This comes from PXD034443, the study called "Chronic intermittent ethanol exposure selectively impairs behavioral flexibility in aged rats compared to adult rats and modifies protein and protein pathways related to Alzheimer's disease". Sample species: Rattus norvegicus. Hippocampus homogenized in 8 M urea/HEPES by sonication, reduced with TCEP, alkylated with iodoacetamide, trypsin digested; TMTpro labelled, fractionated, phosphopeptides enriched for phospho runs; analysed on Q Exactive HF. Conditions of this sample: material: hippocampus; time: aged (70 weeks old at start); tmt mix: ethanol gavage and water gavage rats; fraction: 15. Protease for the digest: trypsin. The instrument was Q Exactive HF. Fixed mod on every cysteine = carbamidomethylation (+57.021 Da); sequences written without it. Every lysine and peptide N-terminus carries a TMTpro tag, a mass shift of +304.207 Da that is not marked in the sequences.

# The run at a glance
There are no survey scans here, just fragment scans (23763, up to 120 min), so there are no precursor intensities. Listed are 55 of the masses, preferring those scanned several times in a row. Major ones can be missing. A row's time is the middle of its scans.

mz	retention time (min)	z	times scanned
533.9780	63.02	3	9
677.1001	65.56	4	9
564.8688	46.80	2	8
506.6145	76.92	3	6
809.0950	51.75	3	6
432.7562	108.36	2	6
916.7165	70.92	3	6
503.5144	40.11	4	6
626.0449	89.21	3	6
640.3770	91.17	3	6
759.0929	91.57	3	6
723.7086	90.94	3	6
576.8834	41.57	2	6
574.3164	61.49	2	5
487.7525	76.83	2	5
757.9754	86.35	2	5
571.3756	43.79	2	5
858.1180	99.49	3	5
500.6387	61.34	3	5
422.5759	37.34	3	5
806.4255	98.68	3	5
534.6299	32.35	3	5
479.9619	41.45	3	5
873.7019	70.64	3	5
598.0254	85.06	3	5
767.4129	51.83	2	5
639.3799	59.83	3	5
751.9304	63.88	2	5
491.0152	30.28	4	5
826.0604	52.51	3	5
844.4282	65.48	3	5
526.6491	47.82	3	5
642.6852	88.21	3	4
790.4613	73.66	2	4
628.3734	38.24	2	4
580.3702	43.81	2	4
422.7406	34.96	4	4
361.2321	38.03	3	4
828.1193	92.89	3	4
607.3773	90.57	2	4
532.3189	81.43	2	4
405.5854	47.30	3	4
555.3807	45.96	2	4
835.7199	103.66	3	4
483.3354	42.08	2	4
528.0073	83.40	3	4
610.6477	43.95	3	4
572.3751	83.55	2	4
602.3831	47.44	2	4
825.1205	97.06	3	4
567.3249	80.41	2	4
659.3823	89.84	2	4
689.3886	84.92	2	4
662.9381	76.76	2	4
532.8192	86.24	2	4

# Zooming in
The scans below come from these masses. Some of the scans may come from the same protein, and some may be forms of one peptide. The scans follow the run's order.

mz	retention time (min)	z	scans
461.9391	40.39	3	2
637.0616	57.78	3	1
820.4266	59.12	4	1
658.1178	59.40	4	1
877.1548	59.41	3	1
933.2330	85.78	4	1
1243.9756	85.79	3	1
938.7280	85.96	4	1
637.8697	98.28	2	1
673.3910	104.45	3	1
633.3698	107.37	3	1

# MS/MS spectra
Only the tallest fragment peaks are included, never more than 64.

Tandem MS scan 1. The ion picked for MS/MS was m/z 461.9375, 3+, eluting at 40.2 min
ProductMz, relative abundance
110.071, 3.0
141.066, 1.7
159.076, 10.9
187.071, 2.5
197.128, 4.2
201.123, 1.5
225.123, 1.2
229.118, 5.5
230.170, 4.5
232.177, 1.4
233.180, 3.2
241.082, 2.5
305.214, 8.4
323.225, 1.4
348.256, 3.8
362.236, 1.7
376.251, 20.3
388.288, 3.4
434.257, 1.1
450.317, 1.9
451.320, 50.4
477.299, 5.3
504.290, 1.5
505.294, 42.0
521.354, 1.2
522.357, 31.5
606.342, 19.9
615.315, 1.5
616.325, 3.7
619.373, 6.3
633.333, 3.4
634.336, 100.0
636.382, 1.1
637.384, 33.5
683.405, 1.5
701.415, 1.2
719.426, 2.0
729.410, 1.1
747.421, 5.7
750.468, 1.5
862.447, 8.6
Call: AEEIDAK
Estimated probability: 99%
Other possibilities: nothing close
Source protein: V-type proton ATPase subunit E 1 (Atp6v1e1, Q6PCU2)
Peak labels: 451.320 y1+ | 522.357 y2+ | 637.384 y3+ | 750.468 y4+ | 376.251 b1+ | 505.294 b2+ | 634.336 b3+ | 747.421 b4+ | 862.447 b5+ | 619.373 y3-H2O+ | 616.325 b3-H2O+ | 729.410 b4-H2O+ | 348.256 a1+ | 477.299 a2+ | 606.342 a3+ | 719.426 a4+ | 159.076 int. DA-CO | 187.071 int. DA | 201.123 int. ID-CO | 229.118 int. ID | 305.214 cleaved tag

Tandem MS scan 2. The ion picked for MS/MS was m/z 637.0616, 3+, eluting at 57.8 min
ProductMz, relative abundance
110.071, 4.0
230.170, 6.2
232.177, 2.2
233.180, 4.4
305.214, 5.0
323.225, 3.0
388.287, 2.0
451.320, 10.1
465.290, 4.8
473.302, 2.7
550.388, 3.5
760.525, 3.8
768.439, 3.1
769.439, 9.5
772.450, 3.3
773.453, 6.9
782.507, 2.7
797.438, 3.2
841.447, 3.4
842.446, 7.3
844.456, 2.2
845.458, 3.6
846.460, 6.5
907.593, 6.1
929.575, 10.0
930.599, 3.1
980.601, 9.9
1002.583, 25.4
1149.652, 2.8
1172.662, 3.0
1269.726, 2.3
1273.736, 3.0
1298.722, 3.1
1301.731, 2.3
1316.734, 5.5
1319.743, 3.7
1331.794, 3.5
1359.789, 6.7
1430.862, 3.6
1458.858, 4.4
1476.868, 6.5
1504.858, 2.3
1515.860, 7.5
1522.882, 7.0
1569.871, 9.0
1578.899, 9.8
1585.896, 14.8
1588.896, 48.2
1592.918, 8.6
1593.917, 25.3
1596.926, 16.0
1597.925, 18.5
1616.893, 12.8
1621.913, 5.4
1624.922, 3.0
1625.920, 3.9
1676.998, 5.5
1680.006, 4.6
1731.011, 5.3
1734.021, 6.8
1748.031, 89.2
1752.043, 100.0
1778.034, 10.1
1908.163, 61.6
Call: KQDFPLVK plus a sodium ion in place of a proton (+21.982 Da), site not determined
Estimated probability: 40%
Other possibilities: none of these (60%)
Source protein: V-type proton ATPase subunit E 1 (Atp6v1e1, Q6PCU2), if the peptide is right
Peak labels: 451.320 y1+ | 550.388 y2+ | 760.525 y4+ | 907.593 y5+ | 1172.662 y7+ | 1002.583 b3+ | 1149.652 b4+ | 1359.789 b6+ | 1458.858 b7+ | 1331.794 a6+ | 1430.862 a7+ | 305.214 cleaved tag

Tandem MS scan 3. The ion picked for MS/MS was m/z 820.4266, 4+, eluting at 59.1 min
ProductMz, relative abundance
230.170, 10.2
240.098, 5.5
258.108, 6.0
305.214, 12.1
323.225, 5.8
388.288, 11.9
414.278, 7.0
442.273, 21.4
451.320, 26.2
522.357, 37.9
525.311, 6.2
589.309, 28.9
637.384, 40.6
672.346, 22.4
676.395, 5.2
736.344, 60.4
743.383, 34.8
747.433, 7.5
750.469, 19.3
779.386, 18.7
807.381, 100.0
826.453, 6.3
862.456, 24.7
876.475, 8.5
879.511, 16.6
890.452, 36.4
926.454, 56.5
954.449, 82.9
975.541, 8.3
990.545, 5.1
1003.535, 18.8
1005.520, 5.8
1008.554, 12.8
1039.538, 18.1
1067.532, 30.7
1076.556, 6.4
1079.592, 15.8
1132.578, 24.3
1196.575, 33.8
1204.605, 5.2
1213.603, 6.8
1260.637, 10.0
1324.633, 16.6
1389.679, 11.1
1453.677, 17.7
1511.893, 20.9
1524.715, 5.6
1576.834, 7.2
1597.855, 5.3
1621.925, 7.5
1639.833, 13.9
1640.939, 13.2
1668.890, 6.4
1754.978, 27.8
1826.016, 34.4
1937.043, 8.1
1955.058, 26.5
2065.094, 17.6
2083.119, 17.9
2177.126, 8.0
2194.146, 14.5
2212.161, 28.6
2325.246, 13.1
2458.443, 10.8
Against scan 1, the neutral mass is about 1894.89 Da heavier. Shared peaks include that scan's y1+, y2+, y3+ and y4+.
Call: HM[Oxidation]M[Oxidation]AFIEQEANEKAEEIDAK
Estimated probability: 99%
Other possibilities: nothing close
Source protein: V-type proton ATPase subunit E 1 (Atp6v1e1, Q6PCU2)
Peak labels: 451.320 y1+ | 522.357 y2+ | 637.384 y3+ | 750.469 y4+ | 879.511 y5+ | 1008.554 y6+ | 1079.592 y7+ | 1511.893 y8+ | 1640.939 y9+ | 1754.978 y10+ | 1826.016 y11+ | 1955.058 y12+ | 2083.119 y13+ | 2212.161 y14+ | 2325.246 y15+ | 442.273 b1+ | 589.309 b2+ | 736.344 b3+ | 807.381 b4+ | 954.449 b5+ | 1067.532 b6+ | 1196.575 b7+ | 1324.633 b8+ | 1453.677 b9+ | 1524.715 b10+ | 990.545 y6-H2O+ | 1937.043 y12-H2O+ | 2065.094 y13-H2O+ | 2194.146 y14-H2O+ | 525.311 b2-CH4SO+ | 672.346 b3-CH4SO+ | 743.383 b4-CH4SO+ | 890.452 b5-CH4SO+ | 1003.535 b6-CH4SO+ | 1132.578 b7-CH4SO+ | 1260.637 b8-CH4SO+ | 1389.679 b9-CH4SO+ | 414.278 a1+ | 779.386 a4+ | 926.454 a5+ | 1039.538 a6+ | 240.098 int. EQ-H2O | 258.108 int. EQ | 676.395 int. NEK | 747.433 int. ANEK | 305.214 cleaved tag

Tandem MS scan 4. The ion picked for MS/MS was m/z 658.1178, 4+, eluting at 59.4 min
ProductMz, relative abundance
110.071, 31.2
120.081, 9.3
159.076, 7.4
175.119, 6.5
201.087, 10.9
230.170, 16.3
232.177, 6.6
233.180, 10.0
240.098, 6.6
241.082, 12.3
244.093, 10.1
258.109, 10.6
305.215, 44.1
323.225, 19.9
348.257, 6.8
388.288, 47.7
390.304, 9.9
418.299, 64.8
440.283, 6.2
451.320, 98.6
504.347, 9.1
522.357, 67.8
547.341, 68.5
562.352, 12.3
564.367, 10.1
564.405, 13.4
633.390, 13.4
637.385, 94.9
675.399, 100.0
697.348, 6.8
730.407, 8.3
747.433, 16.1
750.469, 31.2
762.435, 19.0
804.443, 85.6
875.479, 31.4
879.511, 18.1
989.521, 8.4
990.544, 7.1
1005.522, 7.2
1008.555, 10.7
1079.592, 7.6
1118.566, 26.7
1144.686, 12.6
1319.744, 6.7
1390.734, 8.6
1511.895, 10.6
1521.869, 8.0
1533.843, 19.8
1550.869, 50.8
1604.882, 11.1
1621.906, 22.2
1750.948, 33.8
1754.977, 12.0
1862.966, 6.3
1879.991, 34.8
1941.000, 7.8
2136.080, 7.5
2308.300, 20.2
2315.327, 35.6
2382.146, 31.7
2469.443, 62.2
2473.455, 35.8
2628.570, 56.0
Relative to scan 1, the neutral mass is about 1245.65 Da heavier. The peaks in common include that scan's y1+, y2+, y3+ and y4+. Moved by the same mass: scan 1's b1+ to 1621.906 (b9+ here), b2+ to 1750.948 (b10+ here), b3+ to 1879.991 (b11+ here).
Call: IEQEANEKAEEIDAK
Estimated probability: 99%
Other possibilities: nothing close
Source protein: V-type proton ATPase subunit E 1 (Atp6v1e1, Q6PCU2)
Peak labels: 451.320 y1+ | 522.357 y2+ | 637.385 y3+ | 750.469 y4+ | 879.511 y5+ | 1008.555 y6+ | 1079.592 y7+ | 1511.895 y8+ | 1754.977 y10+ | 418.299 b1+ | 547.341 b2+ | 675.399 b3+ | 804.443 b4+ | 875.479 b5+ | 989.521 b6+ | 1118.566 b7+ | 1550.869 b8+ | 1621.906 b9+ | 1750.948 b10+ | 1879.991 b11+ | 504.347 y2-H2O+ | 990.544 y6-H2O+ | 1533.843 b8-NH3+ | 1604.882 b9-NH3+ | 1862.966 b11-NH3+ | 390.304 a1+ | 201.087 int. EA | 240.098 int. EQ-H2O | 244.093 int. NE | 258.109 int. EQ | 562.352 int. EK | 633.390 int. EKA | 747.433 int. ANEK | 762.435 int. EKAE | 305.215 cleaved tag

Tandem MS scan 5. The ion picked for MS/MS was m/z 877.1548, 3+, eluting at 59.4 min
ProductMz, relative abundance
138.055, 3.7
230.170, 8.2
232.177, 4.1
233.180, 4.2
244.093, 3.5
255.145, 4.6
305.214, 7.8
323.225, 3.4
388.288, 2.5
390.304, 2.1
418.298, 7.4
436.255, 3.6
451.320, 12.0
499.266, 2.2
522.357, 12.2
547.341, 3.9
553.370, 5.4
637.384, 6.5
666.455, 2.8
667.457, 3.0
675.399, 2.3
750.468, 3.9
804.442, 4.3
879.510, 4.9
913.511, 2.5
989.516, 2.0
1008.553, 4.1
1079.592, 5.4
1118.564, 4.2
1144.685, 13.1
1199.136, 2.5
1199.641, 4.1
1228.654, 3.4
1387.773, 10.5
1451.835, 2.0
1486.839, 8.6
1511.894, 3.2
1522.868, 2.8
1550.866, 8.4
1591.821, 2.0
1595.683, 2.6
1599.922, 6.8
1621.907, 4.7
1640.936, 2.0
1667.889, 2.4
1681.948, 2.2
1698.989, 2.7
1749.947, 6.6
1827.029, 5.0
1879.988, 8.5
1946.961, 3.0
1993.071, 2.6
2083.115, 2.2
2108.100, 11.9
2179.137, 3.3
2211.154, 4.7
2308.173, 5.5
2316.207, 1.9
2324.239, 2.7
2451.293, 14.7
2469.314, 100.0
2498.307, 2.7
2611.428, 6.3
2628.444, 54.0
The same neutral mass as scan 4, at another charge and at about the same time. Recurring here: scan 4's y1+, y2+, y3+, y4+, y5+, y6+, y7+ and y8+.
Call: IEQEANEKAEEIDAK
Estimated probability: 99%
Other possibilities: nothing close
Source protein: V-type proton ATPase subunit E 1 (Atp6v1e1, Q6PCU2)
Peak labels: 451.320 y1+ | 522.357 y2+ | 637.384 y3+ | 750.468 y4+ | 879.510 y5+ | 1008.553 y6+ | 1079.592 y7+ | 1511.894 y8+ | 1640.936 y9+ | 913.511 y11++ | 2083.115 y13+ | 418.298 b1+ | 547.341 b2+ | 675.399 b3+ | 804.442 b4+ | 989.516 b6+ | 1118.564 b7+ | 1550.866 b8+ | 1621.907 b9+ | 1879.988 b11+ | 1993.071 b12+ | 2108.100 b13+ | 2179.137 b14+ | 390.304 a1+ | 1522.868 a8+ | 305.214 cleaved tag

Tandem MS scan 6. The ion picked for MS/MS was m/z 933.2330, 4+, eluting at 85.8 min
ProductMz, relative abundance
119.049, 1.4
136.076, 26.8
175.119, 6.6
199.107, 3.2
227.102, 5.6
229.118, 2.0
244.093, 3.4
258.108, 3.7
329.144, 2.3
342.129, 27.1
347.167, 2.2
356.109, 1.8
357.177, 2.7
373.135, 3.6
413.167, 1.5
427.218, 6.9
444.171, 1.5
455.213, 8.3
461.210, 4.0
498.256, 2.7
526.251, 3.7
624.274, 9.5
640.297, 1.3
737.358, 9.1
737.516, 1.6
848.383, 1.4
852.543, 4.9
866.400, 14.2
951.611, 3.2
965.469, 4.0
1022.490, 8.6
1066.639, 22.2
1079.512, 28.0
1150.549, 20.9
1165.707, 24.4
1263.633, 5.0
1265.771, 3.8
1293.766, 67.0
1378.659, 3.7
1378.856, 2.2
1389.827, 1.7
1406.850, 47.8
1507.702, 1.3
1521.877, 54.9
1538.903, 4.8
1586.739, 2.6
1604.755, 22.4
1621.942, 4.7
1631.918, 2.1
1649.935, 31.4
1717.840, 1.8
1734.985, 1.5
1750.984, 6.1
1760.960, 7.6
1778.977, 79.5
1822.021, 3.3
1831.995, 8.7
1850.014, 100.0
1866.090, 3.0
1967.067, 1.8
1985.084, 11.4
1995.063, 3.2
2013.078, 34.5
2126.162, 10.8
Call: KDVDVQIDQEAYLPEDIAGGVEIYNGDR
Estimated probability: 99%
Other possibilities: nothing close
Source protein: a variant or close relative of V-type proton ATPase subunit E 1 (Atp6v1e1, Q6PCU2)
Peak labels: 175.119 y1+ | 347.167 y3+ | 461.210 y4+ | 624.274 y5+ | 737.358 y6+ | 866.400 y7+ | 965.469 y8+ | 1022.490 y9+ | 1079.512 y10+ | 1150.549 y11+ | 1263.633 y12+ | 1378.659 y13+ | 1507.702 y14+ | 1604.755 y15+ | 1717.840 y16+ | 737.516 b1+ | 852.543 b2+ | 951.611 b3+ | 1066.639 b4+ | 1165.707 b5+ | 1293.766 b6+ | 1406.850 b7+ | 1521.877 b8+ | 1649.935 b9+ | 1778.977 b10+ | 1850.014 b11+ | 2013.078 b12+ | 2126.162 b13+ | 848.383 y7-H2O+ | 1586.739 y15-H2O+ | 1389.827 b7-NH3+ | 1631.918 b9-H2O+ | 1760.960 b10-H2O+ | 1831.995 b11-H2O+ | 1995.063 b12-H2O+ | 1265.771 a6+ | 1378.856 a7+ | 1621.942 a9+ | 1750.984 a10+ | 1822.021 a11+ | 1985.084 a12+ | 199.107 int. PE-CO | 227.102 int. PE | 229.118 int. ID | 244.093 int. DQ | 258.108 int. QE | 329.144 int. QEA | 342.129 int. PED | 357.177 int. QID | 373.135 int. DQE | 444.171 int. DQEA | 455.213 int. LPED | 526.251 int. PEDIA | 136.076 immonium Y

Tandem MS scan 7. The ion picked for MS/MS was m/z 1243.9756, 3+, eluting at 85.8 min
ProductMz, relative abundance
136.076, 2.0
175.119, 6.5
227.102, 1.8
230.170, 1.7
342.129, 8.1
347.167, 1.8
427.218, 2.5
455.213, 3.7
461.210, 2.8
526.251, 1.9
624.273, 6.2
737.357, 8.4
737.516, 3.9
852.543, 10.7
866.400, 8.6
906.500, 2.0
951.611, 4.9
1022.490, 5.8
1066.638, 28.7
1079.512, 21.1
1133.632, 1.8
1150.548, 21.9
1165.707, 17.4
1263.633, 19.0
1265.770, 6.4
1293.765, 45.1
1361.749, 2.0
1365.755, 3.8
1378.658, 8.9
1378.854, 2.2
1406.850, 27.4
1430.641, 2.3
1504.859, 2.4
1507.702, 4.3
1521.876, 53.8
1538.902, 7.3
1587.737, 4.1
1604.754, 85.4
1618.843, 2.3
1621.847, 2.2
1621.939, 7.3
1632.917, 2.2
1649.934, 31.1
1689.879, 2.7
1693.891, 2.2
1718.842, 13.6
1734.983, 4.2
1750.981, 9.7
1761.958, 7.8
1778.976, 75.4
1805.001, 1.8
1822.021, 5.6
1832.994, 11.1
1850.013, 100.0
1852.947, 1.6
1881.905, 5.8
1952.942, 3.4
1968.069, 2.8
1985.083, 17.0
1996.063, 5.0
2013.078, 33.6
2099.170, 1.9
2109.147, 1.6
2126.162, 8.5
Same neutral mass as scan 6, in a different charge state and at about the same time. Recurring here: that scan's y7+, y9+, y10+, y11+, y12+, y13+, y14+ and y15+.
Call: KDVDVQIDQEAYLPEDIAGGVEIYNGDR
Estimated probability: 99%
Other possibilities: nothing close
Source protein: a variant or close relative of V-type proton ATPase subunit E 1 (Atp6v1e1, Q6PCU2)
Peak labels: 175.119 y1+ | 347.167 y3+ | 461.210 y4+ | 624.273 y5+ | 737.357 y6+ | 866.400 y7+ | 1022.490 y9+ | 1079.512 y10+ | 1150.548 y11+ | 1263.633 y12+ | 1378.658 y13+ | 1507.702 y14+ | 1604.754 y15+ | 737.516 b1+ | 852.543 b2+ | 951.611 b3+ | 1066.638 b4+ | 1165.707 b5+ | 1293.765 b6+ | 1406.850 b7+ | 1521.876 b8+ | 1649.934 b9+ | 1778.976 b10+ | 1850.013 b11+ | 2013.078 b12+ | 2126.162 b13+ | 1587.737 y15-NH3+ | 1504.859 b8-NH3+ | 1632.917 b9-NH3+ | 1761.958 b10-NH3+ | 1832.994 b11-NH3+ | 1996.063 b12-NH3+ | 2109.147 b13-NH3+ | 1265.770 a6+ | 1378.854 a7+ | 1621.939 a9+ | 1750.981 a10+ | 1822.021 a11+ | 1985.083 a12+ | 227.102 int. PE | 342.129 int. PED | 455.213 int. LPED | 526.251 int. PEDIA | 136.076 immonium Y

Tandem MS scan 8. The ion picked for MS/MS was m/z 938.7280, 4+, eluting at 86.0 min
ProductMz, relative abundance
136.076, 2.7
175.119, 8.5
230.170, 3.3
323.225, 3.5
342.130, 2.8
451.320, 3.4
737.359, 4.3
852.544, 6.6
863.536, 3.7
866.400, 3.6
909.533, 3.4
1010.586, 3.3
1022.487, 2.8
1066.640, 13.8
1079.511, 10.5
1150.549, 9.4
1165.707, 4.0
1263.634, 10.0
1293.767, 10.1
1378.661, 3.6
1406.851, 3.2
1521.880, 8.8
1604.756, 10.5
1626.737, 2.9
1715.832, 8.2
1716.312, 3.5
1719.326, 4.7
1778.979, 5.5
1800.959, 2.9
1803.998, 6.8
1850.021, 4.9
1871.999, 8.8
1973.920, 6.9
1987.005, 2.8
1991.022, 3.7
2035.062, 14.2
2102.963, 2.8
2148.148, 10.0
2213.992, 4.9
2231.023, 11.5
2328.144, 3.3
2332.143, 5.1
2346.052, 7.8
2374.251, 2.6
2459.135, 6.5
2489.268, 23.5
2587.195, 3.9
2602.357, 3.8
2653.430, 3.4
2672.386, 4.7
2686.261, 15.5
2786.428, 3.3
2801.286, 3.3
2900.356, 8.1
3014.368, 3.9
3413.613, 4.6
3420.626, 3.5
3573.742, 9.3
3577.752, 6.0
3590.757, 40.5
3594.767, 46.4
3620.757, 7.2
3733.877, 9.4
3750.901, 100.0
Call: no confident match

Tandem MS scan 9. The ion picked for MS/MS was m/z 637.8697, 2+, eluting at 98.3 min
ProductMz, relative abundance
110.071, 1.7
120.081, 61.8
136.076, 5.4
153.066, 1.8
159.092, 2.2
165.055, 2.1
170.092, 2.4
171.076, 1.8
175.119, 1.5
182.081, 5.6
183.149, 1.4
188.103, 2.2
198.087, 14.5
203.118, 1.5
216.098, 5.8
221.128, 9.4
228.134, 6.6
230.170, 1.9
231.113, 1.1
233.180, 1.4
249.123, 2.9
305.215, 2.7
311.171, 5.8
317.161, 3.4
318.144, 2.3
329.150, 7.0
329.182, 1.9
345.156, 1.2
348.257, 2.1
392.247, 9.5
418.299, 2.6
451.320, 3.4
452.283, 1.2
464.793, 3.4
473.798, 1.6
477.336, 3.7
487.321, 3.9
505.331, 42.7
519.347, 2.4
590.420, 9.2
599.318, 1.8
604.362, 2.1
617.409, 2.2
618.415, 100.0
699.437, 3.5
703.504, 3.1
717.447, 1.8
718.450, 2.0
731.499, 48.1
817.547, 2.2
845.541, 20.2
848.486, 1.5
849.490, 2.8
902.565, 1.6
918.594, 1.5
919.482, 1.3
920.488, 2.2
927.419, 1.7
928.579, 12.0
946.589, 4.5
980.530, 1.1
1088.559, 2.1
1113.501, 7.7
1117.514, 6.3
Call: none found

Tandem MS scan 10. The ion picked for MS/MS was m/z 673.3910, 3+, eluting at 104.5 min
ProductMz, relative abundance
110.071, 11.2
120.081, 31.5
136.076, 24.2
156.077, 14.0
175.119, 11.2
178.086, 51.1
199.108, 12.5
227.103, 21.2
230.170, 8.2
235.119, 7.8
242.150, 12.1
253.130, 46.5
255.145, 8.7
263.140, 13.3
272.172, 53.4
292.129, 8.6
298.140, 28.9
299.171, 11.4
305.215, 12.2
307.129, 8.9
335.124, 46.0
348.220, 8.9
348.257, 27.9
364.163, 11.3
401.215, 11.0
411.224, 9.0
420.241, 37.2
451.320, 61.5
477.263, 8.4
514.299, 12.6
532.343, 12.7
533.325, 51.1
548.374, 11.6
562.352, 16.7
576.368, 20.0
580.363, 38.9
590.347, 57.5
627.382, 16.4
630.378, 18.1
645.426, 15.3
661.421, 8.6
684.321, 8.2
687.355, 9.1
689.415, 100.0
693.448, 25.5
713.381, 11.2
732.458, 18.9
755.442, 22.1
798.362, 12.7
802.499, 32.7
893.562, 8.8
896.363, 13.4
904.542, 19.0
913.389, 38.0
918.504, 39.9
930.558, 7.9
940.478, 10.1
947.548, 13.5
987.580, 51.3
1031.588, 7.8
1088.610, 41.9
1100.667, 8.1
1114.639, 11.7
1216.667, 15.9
Call: DGLVLQGLYQLLEPR
Estimated probability: 99%
Other possibilities: nothing close
Source protein: V-type proton ATPase subunit E 1 (Atp6v1e1, Q6PCU2)
Peak labels: 175.119 y1+ | 272.172 y2+ | 401.215 y3+ | 514.299 y4+ | 627.382 y5+ | 755.442 y6+ | 918.504 y7+ | 1031.588 y8+ | 1088.610 y9+ | 1216.667 y10+ | 420.241 b1+ | 477.263 b2+ | 590.347 b3+ | 689.415 b4+ | 802.499 b5+ | 930.558 b6+ | 987.580 b7+ | 1100.667 b8+ | 255.145 y2-NH3+ | 562.352 a3+ | 661.421 a4+ | 199.108 int. EP-CO | 227.103 int. EP | 242.150 int. LQ | 292.129 int. YQ | 299.171 int. LQG | 136.076 immonium Y | 305.215 cleaved tag

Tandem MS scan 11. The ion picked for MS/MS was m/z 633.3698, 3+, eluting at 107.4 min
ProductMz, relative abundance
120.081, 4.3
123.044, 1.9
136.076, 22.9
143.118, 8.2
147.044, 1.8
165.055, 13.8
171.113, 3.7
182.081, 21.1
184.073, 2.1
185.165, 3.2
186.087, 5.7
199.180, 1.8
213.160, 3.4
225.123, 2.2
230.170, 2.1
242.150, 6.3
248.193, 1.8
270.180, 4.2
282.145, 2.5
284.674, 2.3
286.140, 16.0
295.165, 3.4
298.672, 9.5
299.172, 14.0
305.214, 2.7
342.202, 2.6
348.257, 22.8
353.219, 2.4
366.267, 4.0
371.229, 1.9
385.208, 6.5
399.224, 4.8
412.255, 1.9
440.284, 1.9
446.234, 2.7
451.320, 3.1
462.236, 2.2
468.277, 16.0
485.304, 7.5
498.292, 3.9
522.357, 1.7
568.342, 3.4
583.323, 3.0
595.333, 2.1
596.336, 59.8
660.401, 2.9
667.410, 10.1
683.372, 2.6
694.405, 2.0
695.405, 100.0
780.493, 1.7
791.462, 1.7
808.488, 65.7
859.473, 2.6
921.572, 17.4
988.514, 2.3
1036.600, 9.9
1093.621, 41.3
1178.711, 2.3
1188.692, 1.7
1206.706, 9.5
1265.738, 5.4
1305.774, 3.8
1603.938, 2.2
Call: YQVLLDGLVLQGLY
Estimated probability: 99%
Other possibilities: nothing close
Source protein: V-type proton ATPase subunit E 1 (Atp6v1e1, Q6PCU2)
Peak labels: 182.081 y1+ | 295.165 y2+ | 468.277 b1+ | 596.336 b2+ | 695.405 b3+ | 808.488 b4+ | 921.572 b5+ | 1036.600 b6+ | 1093.621 b7+ | 1206.706 b8+ | 1305.774 b9+ | 1603.938 b12+ | 462.236 y4-H2O+ | 791.462 b4-NH3+ | 1188.692 b8-H2O+ | 440.284 a1+ | 568.342 a2+ | 667.410 a3+ | 780.493 a4+ | 1178.711 a8+ | 143.118 int. GL-CO | 171.113 int. GL | 185.165 int. VL-CO | 186.087 int. QG | 213.160 int. VL | 242.150 int. LQ | 270.180 int. GLV | 286.140 int. LDG | 299.172 int. LQG | 342.202 int. LLD | 385.208 int. DGLV | 399.224 int. LLDG | 412.255 int. LQGL | 136.076 immonium Y | 305.214 cleaved tag

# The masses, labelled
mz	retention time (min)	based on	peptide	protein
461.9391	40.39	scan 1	AEEIDAK	Atp6v1e1
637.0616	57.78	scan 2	KQDFPLVK, carrying a sodium ion in place of a proton (+21.982 Da) at an undetermined site (only a guess)	Atp6v1e1, if the peptide is right
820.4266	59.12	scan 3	HM[Oxidation]M[Oxidation]AFIEQEANEKAEEIDAK	Atp6v1e1
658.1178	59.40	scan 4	IEQEANEKAEEIDAK	Atp6v1e1
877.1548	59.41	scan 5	IEQEANEKAEEIDAK	Atp6v1e1
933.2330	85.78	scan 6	KDVDVQIDQEAYLPEDIAGGVEIYNGDR	a variant or close relative of Atp6v1e1
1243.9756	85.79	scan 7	KDVDVQIDQEAYLPEDIAGGVEIYNGDR	a variant or close relative of Atp6v1e1
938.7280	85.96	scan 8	unassigned	-
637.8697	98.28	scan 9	unassigned	-
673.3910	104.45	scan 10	DGLVLQGLYQLLEPR	Atp6v1e1
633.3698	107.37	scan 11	YQVLLDGLVLQGLY	Atp6v1e1

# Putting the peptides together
- Scans 1, 3, 4, 5, 6, 7, 10 and 11: 6 peptides of V-type proton ATPase subunit E 1 (Atp6v1e1, Q6PCU2) or of its close relatives. Scan 2 may belong here too.